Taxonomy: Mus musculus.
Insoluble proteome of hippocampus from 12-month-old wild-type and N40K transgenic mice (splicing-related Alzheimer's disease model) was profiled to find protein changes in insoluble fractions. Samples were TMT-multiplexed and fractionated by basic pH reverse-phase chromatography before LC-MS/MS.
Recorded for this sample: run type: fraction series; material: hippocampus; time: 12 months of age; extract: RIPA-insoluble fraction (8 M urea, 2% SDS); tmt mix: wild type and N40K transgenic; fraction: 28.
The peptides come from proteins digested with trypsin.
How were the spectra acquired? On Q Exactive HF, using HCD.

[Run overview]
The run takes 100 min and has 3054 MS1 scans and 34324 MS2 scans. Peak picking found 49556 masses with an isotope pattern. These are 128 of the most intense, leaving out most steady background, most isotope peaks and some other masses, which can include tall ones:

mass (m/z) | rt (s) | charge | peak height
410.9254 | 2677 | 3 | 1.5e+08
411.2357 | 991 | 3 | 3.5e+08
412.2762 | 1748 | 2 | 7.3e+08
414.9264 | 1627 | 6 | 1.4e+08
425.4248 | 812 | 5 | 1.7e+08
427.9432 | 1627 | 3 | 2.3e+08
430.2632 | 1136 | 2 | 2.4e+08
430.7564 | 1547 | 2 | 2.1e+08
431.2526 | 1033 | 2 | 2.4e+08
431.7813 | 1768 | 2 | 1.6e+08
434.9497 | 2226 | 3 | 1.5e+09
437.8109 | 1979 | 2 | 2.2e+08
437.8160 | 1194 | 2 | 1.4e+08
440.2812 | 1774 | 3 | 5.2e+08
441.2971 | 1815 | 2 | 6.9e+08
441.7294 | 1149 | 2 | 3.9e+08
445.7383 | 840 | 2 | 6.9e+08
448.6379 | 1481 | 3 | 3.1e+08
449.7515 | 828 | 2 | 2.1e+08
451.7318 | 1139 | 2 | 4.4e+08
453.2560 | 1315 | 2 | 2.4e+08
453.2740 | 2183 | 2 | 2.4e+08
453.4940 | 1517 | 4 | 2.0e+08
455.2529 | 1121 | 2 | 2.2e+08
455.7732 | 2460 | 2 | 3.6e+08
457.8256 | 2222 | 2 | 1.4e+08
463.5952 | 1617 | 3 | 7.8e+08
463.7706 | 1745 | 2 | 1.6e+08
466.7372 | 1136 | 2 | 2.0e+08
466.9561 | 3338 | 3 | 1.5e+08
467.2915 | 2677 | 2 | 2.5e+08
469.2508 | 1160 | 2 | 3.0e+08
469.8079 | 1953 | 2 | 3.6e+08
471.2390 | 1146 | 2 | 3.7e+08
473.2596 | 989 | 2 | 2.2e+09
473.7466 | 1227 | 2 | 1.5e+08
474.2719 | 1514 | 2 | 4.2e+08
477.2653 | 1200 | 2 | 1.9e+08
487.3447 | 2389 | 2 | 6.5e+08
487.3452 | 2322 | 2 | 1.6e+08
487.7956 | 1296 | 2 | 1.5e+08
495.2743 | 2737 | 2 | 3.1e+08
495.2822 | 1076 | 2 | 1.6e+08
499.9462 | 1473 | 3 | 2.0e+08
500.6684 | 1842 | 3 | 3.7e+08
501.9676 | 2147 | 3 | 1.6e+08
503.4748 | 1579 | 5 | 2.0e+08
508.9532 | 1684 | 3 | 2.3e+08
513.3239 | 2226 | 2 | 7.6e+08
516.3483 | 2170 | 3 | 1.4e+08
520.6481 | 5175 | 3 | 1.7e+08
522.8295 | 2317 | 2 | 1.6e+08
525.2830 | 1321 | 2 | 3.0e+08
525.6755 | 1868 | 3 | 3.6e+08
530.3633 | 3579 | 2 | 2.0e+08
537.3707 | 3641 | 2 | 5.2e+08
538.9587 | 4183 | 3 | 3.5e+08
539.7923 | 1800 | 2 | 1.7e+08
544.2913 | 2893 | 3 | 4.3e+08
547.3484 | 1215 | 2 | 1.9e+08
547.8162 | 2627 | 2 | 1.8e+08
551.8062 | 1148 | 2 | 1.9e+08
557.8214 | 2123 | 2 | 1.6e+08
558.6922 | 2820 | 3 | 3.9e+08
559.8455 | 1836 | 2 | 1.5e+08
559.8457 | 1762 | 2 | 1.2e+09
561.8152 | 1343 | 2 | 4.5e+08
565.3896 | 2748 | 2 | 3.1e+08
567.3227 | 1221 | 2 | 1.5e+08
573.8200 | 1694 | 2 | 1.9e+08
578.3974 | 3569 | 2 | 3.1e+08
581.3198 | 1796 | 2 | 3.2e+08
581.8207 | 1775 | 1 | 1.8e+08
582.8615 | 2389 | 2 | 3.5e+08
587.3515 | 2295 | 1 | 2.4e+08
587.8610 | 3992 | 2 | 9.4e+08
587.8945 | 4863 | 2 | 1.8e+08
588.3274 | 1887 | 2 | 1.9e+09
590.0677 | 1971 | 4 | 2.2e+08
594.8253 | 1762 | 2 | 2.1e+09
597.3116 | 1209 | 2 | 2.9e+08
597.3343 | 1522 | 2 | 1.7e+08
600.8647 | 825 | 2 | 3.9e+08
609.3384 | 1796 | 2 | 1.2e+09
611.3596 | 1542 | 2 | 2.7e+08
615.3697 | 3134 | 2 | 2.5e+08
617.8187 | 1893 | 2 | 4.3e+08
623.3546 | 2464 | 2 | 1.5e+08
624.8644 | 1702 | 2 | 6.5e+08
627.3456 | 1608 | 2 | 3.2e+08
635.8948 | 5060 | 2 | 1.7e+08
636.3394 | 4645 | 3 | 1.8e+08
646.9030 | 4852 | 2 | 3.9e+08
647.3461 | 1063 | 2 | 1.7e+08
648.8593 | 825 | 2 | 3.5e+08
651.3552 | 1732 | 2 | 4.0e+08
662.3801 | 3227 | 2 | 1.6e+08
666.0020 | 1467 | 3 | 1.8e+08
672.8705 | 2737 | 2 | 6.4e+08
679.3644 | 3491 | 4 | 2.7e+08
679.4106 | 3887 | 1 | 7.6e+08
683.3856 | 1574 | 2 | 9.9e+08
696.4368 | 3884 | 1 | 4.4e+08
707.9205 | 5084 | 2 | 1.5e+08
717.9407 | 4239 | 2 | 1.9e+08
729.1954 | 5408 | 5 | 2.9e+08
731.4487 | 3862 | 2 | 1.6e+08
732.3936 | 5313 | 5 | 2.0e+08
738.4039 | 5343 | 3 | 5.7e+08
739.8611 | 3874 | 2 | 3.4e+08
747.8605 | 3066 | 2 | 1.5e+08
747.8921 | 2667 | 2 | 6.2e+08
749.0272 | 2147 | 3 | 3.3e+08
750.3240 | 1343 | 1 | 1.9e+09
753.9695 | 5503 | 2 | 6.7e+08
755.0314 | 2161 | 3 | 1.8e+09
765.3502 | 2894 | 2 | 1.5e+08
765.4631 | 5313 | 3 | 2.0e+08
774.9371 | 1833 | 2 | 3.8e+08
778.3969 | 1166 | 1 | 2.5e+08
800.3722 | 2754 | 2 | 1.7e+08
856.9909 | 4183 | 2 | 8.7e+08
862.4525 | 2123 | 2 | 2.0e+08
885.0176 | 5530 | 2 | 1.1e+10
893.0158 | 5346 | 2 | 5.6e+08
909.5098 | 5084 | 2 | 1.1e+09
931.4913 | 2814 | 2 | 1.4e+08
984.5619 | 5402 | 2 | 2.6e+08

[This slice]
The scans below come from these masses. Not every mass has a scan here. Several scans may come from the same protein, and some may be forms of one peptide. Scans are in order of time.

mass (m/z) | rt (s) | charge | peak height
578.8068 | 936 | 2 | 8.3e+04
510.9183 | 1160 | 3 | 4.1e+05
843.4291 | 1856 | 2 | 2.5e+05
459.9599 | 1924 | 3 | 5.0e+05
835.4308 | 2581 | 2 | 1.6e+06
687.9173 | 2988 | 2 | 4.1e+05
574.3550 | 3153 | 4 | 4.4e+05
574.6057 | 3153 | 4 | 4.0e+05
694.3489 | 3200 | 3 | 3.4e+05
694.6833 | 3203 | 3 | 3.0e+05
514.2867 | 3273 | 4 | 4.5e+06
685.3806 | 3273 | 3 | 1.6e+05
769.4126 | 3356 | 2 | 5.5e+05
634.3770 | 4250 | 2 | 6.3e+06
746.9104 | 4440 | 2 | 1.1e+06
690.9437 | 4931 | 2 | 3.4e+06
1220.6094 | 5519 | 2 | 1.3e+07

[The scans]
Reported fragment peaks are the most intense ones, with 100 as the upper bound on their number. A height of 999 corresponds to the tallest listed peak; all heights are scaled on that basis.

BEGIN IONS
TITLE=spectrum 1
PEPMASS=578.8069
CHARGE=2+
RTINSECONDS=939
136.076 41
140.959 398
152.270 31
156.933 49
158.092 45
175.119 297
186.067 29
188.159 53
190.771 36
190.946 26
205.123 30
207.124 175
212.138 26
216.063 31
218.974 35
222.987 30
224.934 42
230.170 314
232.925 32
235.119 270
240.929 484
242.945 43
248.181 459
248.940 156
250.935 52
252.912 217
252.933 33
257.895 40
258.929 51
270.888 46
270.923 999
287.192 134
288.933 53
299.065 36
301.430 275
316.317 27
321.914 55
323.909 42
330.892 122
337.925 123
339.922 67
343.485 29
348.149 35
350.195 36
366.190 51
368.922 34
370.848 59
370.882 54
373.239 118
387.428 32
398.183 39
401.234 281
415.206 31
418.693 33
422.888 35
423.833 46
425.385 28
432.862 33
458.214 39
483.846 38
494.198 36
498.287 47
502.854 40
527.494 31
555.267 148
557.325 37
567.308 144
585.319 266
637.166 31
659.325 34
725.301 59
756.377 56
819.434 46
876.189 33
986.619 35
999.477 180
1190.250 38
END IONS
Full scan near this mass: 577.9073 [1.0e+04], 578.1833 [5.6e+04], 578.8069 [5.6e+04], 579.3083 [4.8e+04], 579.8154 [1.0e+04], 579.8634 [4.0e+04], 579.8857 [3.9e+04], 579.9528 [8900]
Fragment annotation:
- 175.119: y1
- 659.325: y5
- 756.377: y6
- 287.192: b1
- 401.234: b2
- 498.287: b3
- 585.319: b4
- 819.434: b6
- 158.092: y1-NH3
- 458.214: y3-NH3
- 555.267: y4-NH3
- 567.308: b4-H2O
- 373.239: a2
- 557.325: a4
- 398.183: internal-PHY
- 136.076: imm. Y
- 230.170: tag ion
Possible identities: {"[TMT6plex]-GNPSPHYR": 0.99}

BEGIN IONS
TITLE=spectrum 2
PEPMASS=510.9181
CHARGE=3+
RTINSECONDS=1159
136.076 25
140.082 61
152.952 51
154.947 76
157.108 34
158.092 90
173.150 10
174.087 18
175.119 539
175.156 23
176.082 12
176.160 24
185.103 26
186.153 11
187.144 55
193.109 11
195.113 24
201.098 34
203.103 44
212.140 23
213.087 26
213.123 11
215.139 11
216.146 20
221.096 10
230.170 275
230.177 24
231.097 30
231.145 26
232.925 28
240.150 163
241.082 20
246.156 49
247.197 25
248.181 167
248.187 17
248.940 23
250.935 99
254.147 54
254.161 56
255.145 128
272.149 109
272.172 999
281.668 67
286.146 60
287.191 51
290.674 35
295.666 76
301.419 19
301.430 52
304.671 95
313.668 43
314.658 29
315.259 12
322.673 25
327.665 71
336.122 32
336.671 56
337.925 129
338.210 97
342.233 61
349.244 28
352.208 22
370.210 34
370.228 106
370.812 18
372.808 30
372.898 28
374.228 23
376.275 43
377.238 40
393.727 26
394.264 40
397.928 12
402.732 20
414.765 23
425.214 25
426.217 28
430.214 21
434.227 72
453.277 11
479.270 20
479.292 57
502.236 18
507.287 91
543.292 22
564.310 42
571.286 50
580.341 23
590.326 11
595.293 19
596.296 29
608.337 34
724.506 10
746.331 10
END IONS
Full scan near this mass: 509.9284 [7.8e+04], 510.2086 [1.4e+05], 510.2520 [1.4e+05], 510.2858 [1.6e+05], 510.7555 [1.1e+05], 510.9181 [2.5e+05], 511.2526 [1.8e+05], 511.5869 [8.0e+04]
Fragment annotation:
- 175.119: y1
- 272.172: y2
- 746.331: y6
- 430.214: y7^2+
- 287.191: b1
- 434.227: b2
- 571.286: b3
- 286.146: b3^2+
- 336.671: b4^2+
- 157.108: y1-H2O
- 158.092: y1-NH3
- 254.161: y2-H2O
- 255.145: y2-NH3
- 370.228: b2-CH4SO
- 507.287: b3-CH4SO
- 608.337: b4-CH4SO
- 327.665: b4-H2O^2+
- 543.292: a3
- 230.170: tag ion
Possible identities: {"[TMT6plex]-GM[Oxidation]HTLTEEDPR": 0.99}

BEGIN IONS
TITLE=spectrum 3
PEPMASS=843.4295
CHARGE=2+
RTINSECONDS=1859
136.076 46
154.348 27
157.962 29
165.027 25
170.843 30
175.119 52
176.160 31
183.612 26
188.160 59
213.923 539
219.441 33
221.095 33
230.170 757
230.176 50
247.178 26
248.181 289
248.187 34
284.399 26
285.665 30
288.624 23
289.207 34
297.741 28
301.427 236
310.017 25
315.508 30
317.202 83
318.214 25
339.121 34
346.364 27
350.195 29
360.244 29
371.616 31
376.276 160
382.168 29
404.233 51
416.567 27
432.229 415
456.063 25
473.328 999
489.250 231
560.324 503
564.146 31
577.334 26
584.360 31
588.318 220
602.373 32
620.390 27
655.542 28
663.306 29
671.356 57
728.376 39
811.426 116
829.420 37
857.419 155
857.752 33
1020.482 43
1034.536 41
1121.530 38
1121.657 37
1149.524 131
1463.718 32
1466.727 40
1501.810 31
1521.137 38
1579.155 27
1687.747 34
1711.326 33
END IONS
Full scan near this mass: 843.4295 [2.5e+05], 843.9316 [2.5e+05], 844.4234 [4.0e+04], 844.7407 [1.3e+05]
Fragment annotation:
- 376.276: y1
- 473.328: y2
- 602.373: y3
- 317.202: b1
- 432.229: b2
- 489.250: b3
- 588.318: b4
- 584.360: y3-H2O
- 1034.536: y7-CH4SO
- 671.356: b5-CH4SO
- 728.376: b6-CH4SO
- 857.419: b7-CH4SO
- 1020.482: b8-CH4SO
- 1149.524: b9-CH4SO
- 289.207: a1
- 404.233: a2
- 560.324: a4
- 811.426: precursor-CH4SO^2+
- 136.076: imm. Y
- 230.170: tag ion
Possible identities: {"[TMT6plex]-SDGVM[Oxidation]GEYEPK[TMT6plex]": 0.99}

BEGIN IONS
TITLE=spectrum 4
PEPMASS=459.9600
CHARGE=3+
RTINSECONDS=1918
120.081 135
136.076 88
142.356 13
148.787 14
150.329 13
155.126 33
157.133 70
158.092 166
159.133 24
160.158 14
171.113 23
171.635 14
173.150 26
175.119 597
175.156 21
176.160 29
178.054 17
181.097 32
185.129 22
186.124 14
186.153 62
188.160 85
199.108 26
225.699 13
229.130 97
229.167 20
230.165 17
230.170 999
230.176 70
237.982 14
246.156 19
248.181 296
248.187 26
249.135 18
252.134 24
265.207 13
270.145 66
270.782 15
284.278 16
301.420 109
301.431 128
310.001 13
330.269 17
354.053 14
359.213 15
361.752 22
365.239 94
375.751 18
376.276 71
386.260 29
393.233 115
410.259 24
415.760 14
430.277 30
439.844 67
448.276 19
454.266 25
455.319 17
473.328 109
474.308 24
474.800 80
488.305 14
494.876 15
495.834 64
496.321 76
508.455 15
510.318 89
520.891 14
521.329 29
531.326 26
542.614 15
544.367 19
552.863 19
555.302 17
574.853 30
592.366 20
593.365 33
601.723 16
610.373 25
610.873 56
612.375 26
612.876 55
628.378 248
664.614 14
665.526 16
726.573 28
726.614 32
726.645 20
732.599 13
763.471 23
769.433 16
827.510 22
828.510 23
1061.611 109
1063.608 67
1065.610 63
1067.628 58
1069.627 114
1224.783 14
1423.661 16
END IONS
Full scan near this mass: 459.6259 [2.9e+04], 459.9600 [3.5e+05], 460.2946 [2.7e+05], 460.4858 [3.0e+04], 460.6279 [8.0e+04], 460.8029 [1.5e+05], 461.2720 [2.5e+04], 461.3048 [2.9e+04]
Fragment annotation:
- 175.119: y1
- 246.156: y2
- 430.277: y4
- 531.326: y5
- 628.378: y6
- 393.233: b1
- 375.751: b2^2+
- 474.800: b4^2+
- 510.318: b5^2+
- 158.092: y1-NH3
- 229.130: y2-NH3
- 610.373: y6-H2O
- 415.760: b3-NH3^2+
- 365.239: a1
- 252.134: internal-PTA-H2O
- 270.145: internal-PTA
- 454.266: internal-PTALA
- 136.076: imm. Y
- 230.170: tag ion
Possible identities: {"[TMT6plex]-YK[TMT6plex]PTALAR": 0.99}

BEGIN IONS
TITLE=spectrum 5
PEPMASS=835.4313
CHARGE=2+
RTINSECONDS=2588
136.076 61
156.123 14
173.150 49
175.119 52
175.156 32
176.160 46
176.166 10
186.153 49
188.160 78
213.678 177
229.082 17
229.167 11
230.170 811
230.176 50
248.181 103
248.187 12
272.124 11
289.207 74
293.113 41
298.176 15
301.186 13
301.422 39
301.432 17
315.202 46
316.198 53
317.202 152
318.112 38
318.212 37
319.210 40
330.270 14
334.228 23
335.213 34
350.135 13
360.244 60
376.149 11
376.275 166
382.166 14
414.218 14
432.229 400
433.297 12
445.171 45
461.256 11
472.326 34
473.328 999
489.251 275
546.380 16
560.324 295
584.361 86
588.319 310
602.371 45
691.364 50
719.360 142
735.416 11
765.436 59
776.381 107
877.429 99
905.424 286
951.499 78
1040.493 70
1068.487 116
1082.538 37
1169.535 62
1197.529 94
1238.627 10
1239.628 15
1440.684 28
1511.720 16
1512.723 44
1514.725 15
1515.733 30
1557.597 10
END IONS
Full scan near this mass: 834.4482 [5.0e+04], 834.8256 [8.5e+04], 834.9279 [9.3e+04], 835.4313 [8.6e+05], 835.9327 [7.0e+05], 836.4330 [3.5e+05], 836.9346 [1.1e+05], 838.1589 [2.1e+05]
Compared with scan 3, this peptide measures about 16.00 Da lighter. The peaks in common include scan 3's b1, b2, b3, b4, y1, y2 and y3.
Fragment annotation:
- 376.275: y1
- 473.328: y2
- 602.371: y3
- 765.436: y4
- 951.499: y6
- 1082.538: y7
- 1238.627: y9
- 317.202: b1
- 432.229: b2
- 489.251: b3
- 588.319: b4
- 719.360: b5
- 776.381: b6
- 905.424: b7
- 1068.487: b8
- 1197.529: b9
- 584.361: y3-H2O
- 414.218: b2-H2O
- 289.207: a1
- 461.256: a3
- 560.324: a4
- 691.364: a5
- 877.429: a7
- 1040.493: a8
- 1169.535: a9
- 272.124: internal-DGV
- 293.113: internal-EY
- 318.112: internal-MGE
- 350.135: internal-GEY
- 136.076: imm. Y
- 230.170: tag ion
- 1239.628: y9 isotope
Possible identities: {"[TMT6plex]-SDGVMGEYEPK[TMT6plex]": 0.99}

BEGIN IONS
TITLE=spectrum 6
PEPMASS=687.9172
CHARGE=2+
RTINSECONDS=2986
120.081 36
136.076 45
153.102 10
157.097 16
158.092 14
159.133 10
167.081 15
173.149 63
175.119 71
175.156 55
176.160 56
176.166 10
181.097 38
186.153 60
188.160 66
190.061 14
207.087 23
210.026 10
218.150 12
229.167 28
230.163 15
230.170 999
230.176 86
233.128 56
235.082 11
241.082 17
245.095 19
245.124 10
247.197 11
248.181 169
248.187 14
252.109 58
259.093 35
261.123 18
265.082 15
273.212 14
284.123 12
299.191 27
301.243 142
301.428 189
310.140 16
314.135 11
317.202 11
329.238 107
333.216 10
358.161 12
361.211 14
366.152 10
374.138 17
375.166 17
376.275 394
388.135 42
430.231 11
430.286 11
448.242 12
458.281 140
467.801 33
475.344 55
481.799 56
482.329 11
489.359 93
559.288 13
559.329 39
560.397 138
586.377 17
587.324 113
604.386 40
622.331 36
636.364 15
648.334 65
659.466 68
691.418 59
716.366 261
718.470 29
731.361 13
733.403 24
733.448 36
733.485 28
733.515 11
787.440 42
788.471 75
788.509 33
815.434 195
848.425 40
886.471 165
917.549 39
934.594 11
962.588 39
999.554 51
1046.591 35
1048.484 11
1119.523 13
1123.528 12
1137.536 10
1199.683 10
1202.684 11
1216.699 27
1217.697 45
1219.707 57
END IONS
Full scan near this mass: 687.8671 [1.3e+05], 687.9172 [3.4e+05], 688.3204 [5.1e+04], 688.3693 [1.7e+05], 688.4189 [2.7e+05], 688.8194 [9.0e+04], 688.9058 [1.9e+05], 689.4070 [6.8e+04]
Fragment annotation:
- 376.275: y1
- 489.359: y2
- 560.397: y3
- 659.466: y4
- 788.509: y5
- 917.549: y6
- 1046.591: y7
- 329.238: b1
- 458.281: b2
- 587.324: b3
- 716.366: b4
- 815.434: b5
- 886.471: b6
- 999.554: b7
- 301.243: a1
- 430.286: a2
- 559.329: a3
- 787.440: a5
- 358.161: internal-EEV
- 388.135: internal-EEE
- 230.170: tag ion
Possible identities: {"[TMT6plex]-VEEEVALK[TMT6plex]": 0.99}

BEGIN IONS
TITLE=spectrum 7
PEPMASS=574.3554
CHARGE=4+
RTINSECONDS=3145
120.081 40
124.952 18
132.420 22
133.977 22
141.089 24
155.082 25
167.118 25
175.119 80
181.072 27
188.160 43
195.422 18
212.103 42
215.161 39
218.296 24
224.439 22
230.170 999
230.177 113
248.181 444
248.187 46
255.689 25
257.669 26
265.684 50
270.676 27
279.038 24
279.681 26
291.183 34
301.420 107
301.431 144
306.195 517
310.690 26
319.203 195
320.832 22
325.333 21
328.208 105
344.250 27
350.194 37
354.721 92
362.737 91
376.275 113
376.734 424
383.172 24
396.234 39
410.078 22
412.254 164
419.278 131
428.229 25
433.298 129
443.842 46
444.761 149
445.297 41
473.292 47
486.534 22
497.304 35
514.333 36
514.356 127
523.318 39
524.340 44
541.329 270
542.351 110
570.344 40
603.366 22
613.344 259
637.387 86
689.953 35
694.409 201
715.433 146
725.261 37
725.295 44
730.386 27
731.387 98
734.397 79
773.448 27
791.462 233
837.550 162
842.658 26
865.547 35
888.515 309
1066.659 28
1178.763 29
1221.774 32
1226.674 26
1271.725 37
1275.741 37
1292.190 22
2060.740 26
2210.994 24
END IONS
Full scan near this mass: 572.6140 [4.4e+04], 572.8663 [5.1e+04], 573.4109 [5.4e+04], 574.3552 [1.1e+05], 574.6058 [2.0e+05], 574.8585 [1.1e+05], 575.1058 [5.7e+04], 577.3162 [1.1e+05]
Fragment annotation:
- 376.275: y1
- 433.298: y2
- 637.387: y4
- 694.409: y5
- 791.462: y6
- 396.234: y6^2+
- 888.515: y7
- 444.761: y7^2+
- 715.433: y10^2+
- 279.681: b3^2+
- 328.208: b4^2+
- 376.734: b5^2+
- 865.547: b6
- 541.329: b3-NH3
- 270.676: b3-H2O^2+
- 473.292: b7-NH3^2+
- 837.550: a6
- 212.103: internal-PGG
- 524.340: internal-PSK[TMT6plex]-H2O
- 542.351: internal-PSK[TMT6plex]
- 120.081: imm. F
- 230.170: tag ion
Possible identities: {"[TMT6plex]-RATPPIPSK[TMT6plex]PPGGFGK[TMT6plex]": 0.99}

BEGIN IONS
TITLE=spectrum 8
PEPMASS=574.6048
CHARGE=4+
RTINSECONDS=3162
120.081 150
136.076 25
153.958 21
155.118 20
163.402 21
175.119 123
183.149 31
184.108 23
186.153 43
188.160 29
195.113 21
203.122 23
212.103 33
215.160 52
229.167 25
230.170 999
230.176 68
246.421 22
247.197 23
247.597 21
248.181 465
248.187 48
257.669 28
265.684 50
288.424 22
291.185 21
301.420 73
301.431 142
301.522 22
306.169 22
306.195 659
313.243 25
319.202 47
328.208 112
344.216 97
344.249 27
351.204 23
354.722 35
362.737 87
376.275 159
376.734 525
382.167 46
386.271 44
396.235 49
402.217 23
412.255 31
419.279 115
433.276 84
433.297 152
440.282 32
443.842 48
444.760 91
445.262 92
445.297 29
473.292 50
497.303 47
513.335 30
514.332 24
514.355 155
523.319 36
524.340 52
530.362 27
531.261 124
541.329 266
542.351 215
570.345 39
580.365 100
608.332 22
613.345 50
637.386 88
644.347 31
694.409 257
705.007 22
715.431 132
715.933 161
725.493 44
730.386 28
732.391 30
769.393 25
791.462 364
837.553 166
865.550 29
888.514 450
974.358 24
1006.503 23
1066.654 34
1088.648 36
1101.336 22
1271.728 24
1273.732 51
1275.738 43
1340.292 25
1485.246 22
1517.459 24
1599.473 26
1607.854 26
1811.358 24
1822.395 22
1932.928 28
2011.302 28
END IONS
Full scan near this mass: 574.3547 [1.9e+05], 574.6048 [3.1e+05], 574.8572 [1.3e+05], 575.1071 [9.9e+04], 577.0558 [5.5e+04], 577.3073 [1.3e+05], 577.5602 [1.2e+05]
Fragment annotation:
- 376.275: y1
- 433.297: y2
- 580.365: y3
- 637.386: y4
- 694.409: y5
- 791.462: y6
- 396.235: y6^2+
- 888.514: y7
- 444.760: y7^2+
- 715.431: y10^2+
- 386.271: b1
- 328.208: b4^2+
- 376.734: b5^2+
- 865.550: b6
- 433.276: b6^2+
- 440.282: b2-NH3
- 541.329: b3-NH3
- 473.292: b7-NH3^2+
- 530.362: a3
- 837.553: a6
- 212.103: internal-PGG
- 524.340: internal-PSK[TMT6plex]-H2O
- 542.351: internal-PSK[TMT6plex]
- 120.081: imm. F
- 230.170: tag ion
- 445.262: y7^2+ isotope
- 715.933: y10^2+ isotope
Possible identities: {"[TMT6plex]-RATPPIPSK[TMT6plex]PPGGFGK[TMT6plex] isolated at M+1": 0.99}

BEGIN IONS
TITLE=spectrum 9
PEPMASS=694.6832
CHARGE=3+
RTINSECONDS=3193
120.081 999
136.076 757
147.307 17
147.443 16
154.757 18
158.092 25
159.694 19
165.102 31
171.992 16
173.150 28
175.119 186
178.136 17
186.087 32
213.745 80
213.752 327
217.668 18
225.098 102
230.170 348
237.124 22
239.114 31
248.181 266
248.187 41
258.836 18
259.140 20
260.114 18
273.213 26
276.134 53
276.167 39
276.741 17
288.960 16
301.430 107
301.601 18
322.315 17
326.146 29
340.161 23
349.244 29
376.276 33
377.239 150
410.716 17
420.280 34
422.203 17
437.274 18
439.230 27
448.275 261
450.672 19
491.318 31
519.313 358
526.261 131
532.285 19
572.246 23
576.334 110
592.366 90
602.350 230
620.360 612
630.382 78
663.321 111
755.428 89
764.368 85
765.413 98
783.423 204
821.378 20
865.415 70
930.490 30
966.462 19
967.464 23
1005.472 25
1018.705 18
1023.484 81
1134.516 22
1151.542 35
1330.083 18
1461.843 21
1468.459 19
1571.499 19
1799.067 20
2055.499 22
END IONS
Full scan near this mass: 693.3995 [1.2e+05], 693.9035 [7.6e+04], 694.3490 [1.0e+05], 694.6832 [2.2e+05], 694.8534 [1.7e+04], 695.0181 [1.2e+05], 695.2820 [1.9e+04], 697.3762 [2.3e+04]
Fragment annotation:
- 175.119: y1
- 276.167: y2
- 439.230: y3
- 526.261: y4
- 663.321: y5
- 764.368: y6
- 865.415: y7
- 966.462: y8
- 1023.484: y9
- 1151.542: y10
- 377.239: b1
- 448.275: b2
- 519.313: b3
- 620.360: b4
- 783.423: b5
- 930.490: b6
- 158.092: y1-NH3
- 259.140: y2-NH3
- 422.203: y3-NH3
- 1005.472: y9-H2O
- 1134.516: y10-NH3
- 602.350: b4-H2O
- 765.413: b5-H2O
- 349.244: a1
- 420.280: a2
- 491.318: a3
- 592.366: a4
- 755.428: a5
- 186.087: internal-QG
- 225.098: internal-HS
- 239.114: internal-TH
- 276.134: internal-FQ
- 326.146: internal-THS
- 340.161: internal-TTH
- 120.081: imm. F
- 136.076: imm. Y
- 230.170: tag ion
- 967.464: y8 isotope
Possible identities: {"[TMT6plex]-FAATYFQGTTTHSYTR isolated at M+1": 0.99}

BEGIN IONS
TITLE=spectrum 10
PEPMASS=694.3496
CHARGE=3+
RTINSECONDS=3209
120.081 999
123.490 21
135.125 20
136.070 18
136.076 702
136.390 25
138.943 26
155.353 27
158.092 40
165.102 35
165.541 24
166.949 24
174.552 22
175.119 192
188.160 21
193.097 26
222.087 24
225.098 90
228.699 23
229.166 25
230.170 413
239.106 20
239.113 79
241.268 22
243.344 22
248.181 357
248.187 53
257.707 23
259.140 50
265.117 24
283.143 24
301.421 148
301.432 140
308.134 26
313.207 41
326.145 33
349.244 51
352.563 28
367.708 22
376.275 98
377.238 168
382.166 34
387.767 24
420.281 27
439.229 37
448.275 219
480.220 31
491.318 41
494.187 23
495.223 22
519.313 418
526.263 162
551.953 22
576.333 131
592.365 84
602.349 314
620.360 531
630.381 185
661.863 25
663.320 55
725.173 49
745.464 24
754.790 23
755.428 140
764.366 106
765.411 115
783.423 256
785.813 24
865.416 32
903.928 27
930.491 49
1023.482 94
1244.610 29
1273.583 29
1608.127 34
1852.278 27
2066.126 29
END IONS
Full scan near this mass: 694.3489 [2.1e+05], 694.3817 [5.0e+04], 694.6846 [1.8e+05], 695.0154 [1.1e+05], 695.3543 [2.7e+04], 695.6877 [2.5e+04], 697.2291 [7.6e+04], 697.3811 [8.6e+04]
Fragment annotation:
- 175.119: y1
- 439.229: y3
- 526.263: y4
- 663.320: y5
- 764.366: y6
- 865.416: y7
- 1023.482: y9
- 377.238: b1
- 448.275: b2
- 519.313: b3
- 620.360: b4
- 783.423: b5
- 930.491: b6
- 158.092: y1-NH3
- 259.140: y2-NH3
- 602.349: b4-H2O
- 765.411: b5-H2O
- 349.244: a1
- 420.281: a2
- 491.318: a3
- 592.365: a4
- 755.428: a5
- 225.098: internal-HS
- 239.113: internal-TH
- 265.117: internal-TY
- 308.134: internal-THS-H2O
- 326.145: internal-THS
- 120.081: imm. F
- 136.076: imm. Y
- 230.170: tag ion
Possible identities: {"[TMT6plex]-FAATYFQGTTTHSYTR": 0.99}

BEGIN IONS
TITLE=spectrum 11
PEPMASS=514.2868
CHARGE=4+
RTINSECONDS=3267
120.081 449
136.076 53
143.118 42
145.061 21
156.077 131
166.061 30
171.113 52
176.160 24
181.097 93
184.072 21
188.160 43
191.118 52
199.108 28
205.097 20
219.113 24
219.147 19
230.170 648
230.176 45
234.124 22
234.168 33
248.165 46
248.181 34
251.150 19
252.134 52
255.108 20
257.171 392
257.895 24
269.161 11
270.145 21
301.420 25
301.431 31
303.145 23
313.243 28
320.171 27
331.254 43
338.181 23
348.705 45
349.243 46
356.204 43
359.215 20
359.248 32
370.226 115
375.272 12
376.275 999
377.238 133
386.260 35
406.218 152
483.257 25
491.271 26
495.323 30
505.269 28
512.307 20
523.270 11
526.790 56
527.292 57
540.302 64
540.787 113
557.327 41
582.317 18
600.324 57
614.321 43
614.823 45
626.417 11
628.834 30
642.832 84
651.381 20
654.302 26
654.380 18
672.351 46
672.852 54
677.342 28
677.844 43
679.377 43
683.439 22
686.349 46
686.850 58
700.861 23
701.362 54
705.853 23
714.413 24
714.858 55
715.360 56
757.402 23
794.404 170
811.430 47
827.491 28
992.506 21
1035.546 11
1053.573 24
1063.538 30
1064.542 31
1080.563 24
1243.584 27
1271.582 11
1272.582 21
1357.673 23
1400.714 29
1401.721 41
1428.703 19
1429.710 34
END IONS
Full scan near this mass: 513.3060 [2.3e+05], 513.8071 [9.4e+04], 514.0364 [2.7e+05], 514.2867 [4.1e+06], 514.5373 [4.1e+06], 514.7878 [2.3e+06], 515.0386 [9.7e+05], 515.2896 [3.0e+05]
Fragment annotation:
- 376.275: y1
- 257.171: y2^2+
- 626.417: y3
- 683.439: y4
- 827.491: y6
- 377.238: b1
- 540.302: b2
- 348.705: b3^2+
- 811.430: b4
- 406.218: b4^2+
- 505.269: b6^2+
- 1080.563: b7
- 540.787: b7^2+
- 614.321: b8^2+
- 642.832: b9^2+
- 686.349: b10^2+
- 1428.703: b11
- 714.858: b11^2+
- 359.248: y1-NH3
- 495.323: y2-H2O
- 679.377: b3-NH3
- 794.404: b4-NH3
- 992.506: b6-NH3
- 1063.538: b7-NH3
- 677.342: b10-H2O^2+
- 705.853: b11-H2O^2+
- 349.243: a1
- 512.307: a2
- 1400.714: a11
- 143.118: internal-GI-CO
- 145.061: internal-GS
- 171.113: internal-GI
- 181.097: internal-PT-H2O
- 191.118: internal-AF-CO
- 199.108: internal-PT
- 205.097: internal-FG
- 219.113: internal-AF
- 251.150: internal-IH
- 252.134: internal-PTA-H2O
- 270.145: internal-PTA
- 320.171: internal-YR
- 120.081: imm. F
- 136.076: imm. Y
- 230.170: tag ion
- 614.823: b8^2+ isotope
- 677.844: b10-H2O^2+ isotope
- 686.850: b10^2+ isotope
- 715.360: b11^2+ isotope
- 1064.542: b7-NH3 isotope
- 1401.721: a11 isotope
Possible identities: {"[TMT6plex]-FYRDPTAFGSGIHK[TMT6plex]": 0.99}

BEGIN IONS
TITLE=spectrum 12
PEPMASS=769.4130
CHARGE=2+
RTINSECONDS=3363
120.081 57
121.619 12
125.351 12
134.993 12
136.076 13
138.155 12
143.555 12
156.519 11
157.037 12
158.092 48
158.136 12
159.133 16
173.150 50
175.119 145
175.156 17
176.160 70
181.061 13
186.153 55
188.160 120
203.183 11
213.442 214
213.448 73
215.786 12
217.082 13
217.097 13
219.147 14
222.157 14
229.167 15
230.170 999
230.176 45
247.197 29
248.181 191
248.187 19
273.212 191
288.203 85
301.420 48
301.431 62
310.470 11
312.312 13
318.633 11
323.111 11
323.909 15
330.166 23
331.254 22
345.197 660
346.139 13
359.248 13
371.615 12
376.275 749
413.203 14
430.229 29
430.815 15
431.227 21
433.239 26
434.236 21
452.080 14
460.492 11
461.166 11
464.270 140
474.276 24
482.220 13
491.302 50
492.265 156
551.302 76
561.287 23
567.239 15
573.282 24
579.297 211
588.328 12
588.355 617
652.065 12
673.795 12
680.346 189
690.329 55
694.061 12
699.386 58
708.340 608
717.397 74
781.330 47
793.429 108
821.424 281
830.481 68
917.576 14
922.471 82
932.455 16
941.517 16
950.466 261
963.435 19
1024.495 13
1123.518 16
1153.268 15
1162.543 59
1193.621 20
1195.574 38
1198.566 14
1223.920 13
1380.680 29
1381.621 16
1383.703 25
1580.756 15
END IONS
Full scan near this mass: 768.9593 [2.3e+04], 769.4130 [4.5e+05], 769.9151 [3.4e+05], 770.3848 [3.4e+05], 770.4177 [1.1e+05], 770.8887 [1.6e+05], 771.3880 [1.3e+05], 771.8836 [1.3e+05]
Fragment annotation:
- 376.275: y1
- 491.302: y2
- 588.355: y3
- 717.397: y4
- 830.481: y5
- 1193.621: y8
- 345.197: b1
- 492.265: b2
- 579.297: b3
- 708.340: b4
- 821.424: b5
- 950.466: b6
- 1162.543: b8
- 359.248: y1-NH3
- 474.276: y2-NH3
- 699.386: y4-H2O
- 941.517: y6-H2O
- 561.287: b3-H2O
- 690.329: b4-H2O
- 932.455: b6-H2O
- 464.270: a2
- 551.302: a3
- 680.346: a4
- 793.429: a5
- 922.471: a6
- 217.082: internal-SE
- 330.166: internal-SEL
- 120.081: imm. F
- 230.170: tag ion
Possible identities: {"[TMT6plex]-DFSELEPDK[TMT6plex]": 0.99}

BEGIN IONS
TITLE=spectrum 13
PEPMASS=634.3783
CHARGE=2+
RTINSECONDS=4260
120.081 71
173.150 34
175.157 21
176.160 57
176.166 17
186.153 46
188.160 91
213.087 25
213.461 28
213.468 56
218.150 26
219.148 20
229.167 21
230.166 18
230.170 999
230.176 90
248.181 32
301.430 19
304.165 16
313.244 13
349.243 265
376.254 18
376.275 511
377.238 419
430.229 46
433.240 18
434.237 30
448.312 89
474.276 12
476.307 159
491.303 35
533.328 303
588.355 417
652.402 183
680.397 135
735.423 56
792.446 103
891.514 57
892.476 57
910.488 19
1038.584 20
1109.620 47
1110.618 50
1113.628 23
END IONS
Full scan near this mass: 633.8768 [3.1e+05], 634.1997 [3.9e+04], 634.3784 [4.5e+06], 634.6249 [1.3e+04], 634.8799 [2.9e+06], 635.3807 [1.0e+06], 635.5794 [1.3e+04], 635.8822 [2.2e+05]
Fragment annotation:
- 376.275: y1
- 491.303: y2
- 588.355: y3
- 735.423: y4
- 792.446: y5
- 891.514: y6
- 377.238: b1
- 476.307: b2
- 533.328: b3
- 680.397: b4
- 892.476: b6
- 474.276: y2-NH3
- 349.243: a1
- 448.312: a2
- 652.402: a4
- 213.087: internal-PD
- 304.165: internal-VGF
- 120.081: imm. F
- 230.170: tag ion
Possible identities: {"[TMT6plex]-FVGFPDK[TMT6plex]": 0.99}

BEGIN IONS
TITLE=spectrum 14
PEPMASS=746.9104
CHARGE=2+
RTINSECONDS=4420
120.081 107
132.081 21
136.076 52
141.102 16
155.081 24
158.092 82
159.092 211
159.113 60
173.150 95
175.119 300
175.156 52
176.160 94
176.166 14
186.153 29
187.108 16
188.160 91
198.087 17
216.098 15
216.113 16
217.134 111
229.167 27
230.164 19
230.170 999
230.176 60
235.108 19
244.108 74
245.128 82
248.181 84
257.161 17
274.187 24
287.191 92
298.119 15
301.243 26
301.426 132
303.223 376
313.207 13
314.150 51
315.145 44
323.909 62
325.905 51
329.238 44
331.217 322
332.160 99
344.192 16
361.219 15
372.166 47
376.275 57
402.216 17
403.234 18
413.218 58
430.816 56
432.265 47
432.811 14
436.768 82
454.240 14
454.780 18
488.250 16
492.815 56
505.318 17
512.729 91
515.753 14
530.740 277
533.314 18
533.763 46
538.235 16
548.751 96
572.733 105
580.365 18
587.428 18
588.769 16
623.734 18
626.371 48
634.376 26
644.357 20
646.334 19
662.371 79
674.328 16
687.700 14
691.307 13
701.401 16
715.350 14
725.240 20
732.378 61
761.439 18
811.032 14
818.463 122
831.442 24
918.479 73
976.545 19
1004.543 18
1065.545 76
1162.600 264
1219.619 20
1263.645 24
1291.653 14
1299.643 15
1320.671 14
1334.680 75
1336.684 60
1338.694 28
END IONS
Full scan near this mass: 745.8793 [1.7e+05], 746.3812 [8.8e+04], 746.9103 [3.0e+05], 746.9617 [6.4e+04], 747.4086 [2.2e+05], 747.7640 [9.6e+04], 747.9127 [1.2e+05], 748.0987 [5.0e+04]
Fragment annotation:
- 175.119: y1
- 274.187: y2
- 361.219: y3
- 732.378: y6
- 831.442: y7
- 918.479: y8
- 1065.545: y9
- 1162.600: y10
- 331.217: b1
- 662.371: b4
- 761.439: b5
- 818.463: b6
- 1004.543: b7
- 158.092: y1-NH3
- 257.161: y2-NH3
- 344.192: y3-NH3
- 715.350: y6-NH3
- 644.357: b4-H2O
- 303.223: a1
- 634.376: a4
- 976.545: a7
- 314.150: internal-PFS-H2O
- 332.160: internal-PFS
- 372.166: internal-GWQ
- 488.250: internal-PFSVG
- 674.328: internal-PFSVGW
- 120.081: imm. F
- 159.092: imm. W
- 230.170: tag ion
Possible identities: {"[TMT6plex]-TPFSVGWQSVR": 0.99}

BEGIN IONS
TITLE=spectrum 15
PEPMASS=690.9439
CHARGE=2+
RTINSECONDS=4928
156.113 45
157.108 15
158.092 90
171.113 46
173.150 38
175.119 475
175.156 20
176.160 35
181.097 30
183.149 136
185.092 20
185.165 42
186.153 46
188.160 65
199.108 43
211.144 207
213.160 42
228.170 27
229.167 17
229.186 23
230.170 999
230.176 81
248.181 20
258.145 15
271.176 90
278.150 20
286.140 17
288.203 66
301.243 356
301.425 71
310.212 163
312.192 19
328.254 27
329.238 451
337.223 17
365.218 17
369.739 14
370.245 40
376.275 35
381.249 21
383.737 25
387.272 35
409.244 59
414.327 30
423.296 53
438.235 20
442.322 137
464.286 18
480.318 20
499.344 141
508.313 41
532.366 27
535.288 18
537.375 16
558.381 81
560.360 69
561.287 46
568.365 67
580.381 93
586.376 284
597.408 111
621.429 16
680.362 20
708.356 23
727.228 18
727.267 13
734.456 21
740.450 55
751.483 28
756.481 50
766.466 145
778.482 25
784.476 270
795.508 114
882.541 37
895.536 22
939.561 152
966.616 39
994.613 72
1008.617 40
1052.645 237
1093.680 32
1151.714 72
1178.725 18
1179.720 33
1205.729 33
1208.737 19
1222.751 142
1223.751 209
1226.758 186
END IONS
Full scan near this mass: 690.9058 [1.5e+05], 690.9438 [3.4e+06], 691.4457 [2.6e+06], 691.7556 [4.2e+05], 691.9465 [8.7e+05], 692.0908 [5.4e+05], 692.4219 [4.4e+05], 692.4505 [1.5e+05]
Fragment annotation:
- 175.119: y1
- 288.203: y2
- 387.272: y3
- 597.408: y5
- 795.508: y7
- 882.541: y8
- 939.561: y9
- 1052.645: y10
- 329.238: b1
- 442.322: b2
- 499.344: b3
- 586.376: b4
- 784.476: b6
- 994.613: b8
- 1093.680: b9
- 157.108: y1-H2O
- 158.092: y1-NH3
- 271.176: y2-NH3
- 370.245: y3-NH3
- 580.381: y5-NH3
- 778.482: y7-NH3
- 568.365: b4-H2O
- 766.466: b6-H2O
- 301.243: a1
- 414.327: a2
- 558.381: a4
- 756.481: a6
- 966.616: a8
- 171.113: internal-LG
- 181.097: internal-PT-H2O
- 183.149: internal-PL-CO
- 185.092: internal-SP
- 185.165: internal-LV-CO
- 199.108: internal-PT
- 211.144: internal-PL
- 213.160: internal-LV
- 258.145: internal-LGS
- 286.140: internal-SPT
- 310.212: internal-PLV
- 312.192: internal-TPL
- 409.244: internal-PTPL
- 423.296: internal-PLVL
- 508.313: internal-PTPLV
- 230.170: tag ion
Possible identities: {"[TMT6plex]-VLGSPTPLVLR": 0.99}

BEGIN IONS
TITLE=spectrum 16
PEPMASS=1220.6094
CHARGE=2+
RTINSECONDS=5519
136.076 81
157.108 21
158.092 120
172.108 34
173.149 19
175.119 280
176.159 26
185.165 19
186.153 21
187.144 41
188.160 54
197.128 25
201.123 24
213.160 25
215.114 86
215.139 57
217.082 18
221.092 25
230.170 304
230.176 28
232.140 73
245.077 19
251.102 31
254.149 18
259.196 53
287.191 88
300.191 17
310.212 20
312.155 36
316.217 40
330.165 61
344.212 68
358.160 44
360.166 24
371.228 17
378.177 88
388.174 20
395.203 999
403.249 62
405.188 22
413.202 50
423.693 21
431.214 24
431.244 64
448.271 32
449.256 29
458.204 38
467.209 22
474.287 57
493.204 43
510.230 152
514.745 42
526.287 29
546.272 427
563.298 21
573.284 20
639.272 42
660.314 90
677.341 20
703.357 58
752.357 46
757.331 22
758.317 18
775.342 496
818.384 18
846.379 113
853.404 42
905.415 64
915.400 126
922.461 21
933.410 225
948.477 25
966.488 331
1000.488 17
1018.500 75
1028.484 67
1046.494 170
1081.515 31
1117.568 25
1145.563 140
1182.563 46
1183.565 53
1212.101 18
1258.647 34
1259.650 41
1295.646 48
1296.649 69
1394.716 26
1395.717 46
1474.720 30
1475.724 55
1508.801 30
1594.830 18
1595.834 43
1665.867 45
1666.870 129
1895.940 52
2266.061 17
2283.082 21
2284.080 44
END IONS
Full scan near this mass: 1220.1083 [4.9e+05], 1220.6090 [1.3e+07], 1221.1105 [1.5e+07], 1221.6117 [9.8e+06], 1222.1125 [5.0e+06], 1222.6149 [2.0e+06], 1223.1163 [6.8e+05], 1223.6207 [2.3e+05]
Fragment annotation:
- 175.119: y1
- 232.140: y2
- 395.203: y3
- 510.230: y4
- 639.272: y5
- 752.357: y6
- 853.404: y7
- 966.488: y8
- 1081.515: y9
- 1182.563: y10
- 1295.646: y11
- 1394.716: y12
- 1594.830: y14
- 1665.867: y15
- 287.191: b1
- 344.212: b2
- 431.244: b3
- 546.272: b4
- 660.314: b5
- 775.342: b6
- 846.379: b7
- 933.410: b8
- 1046.494: b9
- 1145.563: b10
- 1258.647: b11
- 1474.720: b13
- 157.108: y1-H2O
- 158.092: y1-NH3
- 215.114: y2-NH3
- 378.177: y3-NH3
- 493.204: y4-NH3
- 948.477: y8-H2O
- 757.331: b6-H2O
- 758.317: b6-NH3
- 915.400: b8-H2O
- 1028.484: b9-H2O
- 259.196: a1
- 316.217: a2
- 403.249: a3
- 818.384: a7
- 905.415: a8
- 1018.500: a9
- 1117.568: a10
- 1212.101: precursor-NH3^2+
- 185.165: internal-LV-CO
- 187.144: internal-IT-CO
- 197.128: internal-IT-H2O
- 201.123: internal-SL
- 213.160: internal-LV
- 215.139: internal-IT
- 217.082: internal-TD
- 221.092: internal-YG
- 245.077: internal-ED
- 300.191: internal-SLV
- 312.155: internal-ITD-H2O
- 330.165: internal-ITD
- 358.160: internal-LED
- 371.228: internal-ASLV
- 431.214: internal-TDLT
- 136.076: imm. Y
- 230.170: tag ion
- 1183.565: y10 isotope
- 1259.650: b11 isotope
- 1296.649: y11 isotope
Possible identities: {"[TMT6plex]-GGSDNDASLVITDLTLEDYGR": 0.99}

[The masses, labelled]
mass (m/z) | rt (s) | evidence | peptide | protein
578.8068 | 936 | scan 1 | [TMT6plex]-GNPSPHYR | Cntn3
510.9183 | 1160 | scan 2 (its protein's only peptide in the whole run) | [TMT6plex]-GM[Oxidation]HTLTEEDPR | Ttbk1 (rests on one peptide)
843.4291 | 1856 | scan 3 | [TMT6plex]-SDGVM[Oxidation]GEYEPK[TMT6plex] | Cntn3
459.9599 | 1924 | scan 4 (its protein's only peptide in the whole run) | [TMT6plex]-YK[TMT6plex]PTALAR | Elac1 (rests on one peptide)
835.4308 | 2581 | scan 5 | [TMT6plex]-SDGVMGEYEPK[TMT6plex] | Cntn3
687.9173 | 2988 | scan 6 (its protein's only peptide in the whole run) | [TMT6plex]-VEEEVALK[TMT6plex] | Ppp3cc (rests on one peptide)
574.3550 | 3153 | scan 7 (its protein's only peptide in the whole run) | [TMT6plex]-RATPPIPSK[TMT6plex]PPGGFGK[TMT6plex] | Sh3pxd2a (rests on one peptide)
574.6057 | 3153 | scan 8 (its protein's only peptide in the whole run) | [TMT6plex]-RATPPIPSK[TMT6plex]PPGGFGK[TMT6plex] isolated at M+1 | Sh3pxd2a (rests on one peptide)
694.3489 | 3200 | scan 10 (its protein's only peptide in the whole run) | [TMT6plex]-FAATYFQGTTTHSYTR | Myo7a (rests on one peptide)
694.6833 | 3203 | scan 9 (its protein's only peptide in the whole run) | [TMT6plex]-FAATYFQGTTTHSYTR isolated at M+1 | Myo7a (rests on one peptide)
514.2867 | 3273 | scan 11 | [TMT6plex]-FYRDPTAFGSGIHK[TMT6plex] | Hapln1
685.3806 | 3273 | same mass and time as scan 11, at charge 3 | [TMT6plex]-FYRDPTAFGSGIHK[TMT6plex] | Hapln1
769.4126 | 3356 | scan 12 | [TMT6plex]-DFSELEPDK[TMT6plex] | Pygl
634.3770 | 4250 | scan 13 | [TMT6plex]-FVGFPDK[TMT6plex] | Hapln1
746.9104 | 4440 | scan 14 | [TMT6plex]-TPFSVGWQSVR | Cntn3
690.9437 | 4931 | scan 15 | [TMT6plex]-VLGSPTPLVLR | Cntn3
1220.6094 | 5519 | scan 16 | [TMT6plex]-GGSDNDASLVITDLTLEDYGR | Hapln1

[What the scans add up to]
- Scans 1, 3, 5, 14 and 15: 4 peptides of Contactin-3 (Cntn3, Q07409). These scans cover residues 54-61, 207-228 and 637-647 of its 1028 residues.
- Scans 11, 13 and 16: 3 peptides of Hyaluronan and proteoglycan link protein 1 (Hapln1, Q9QUP5). These scans cover residues 65-78, 118-138 and 336-342 of its 356 residues.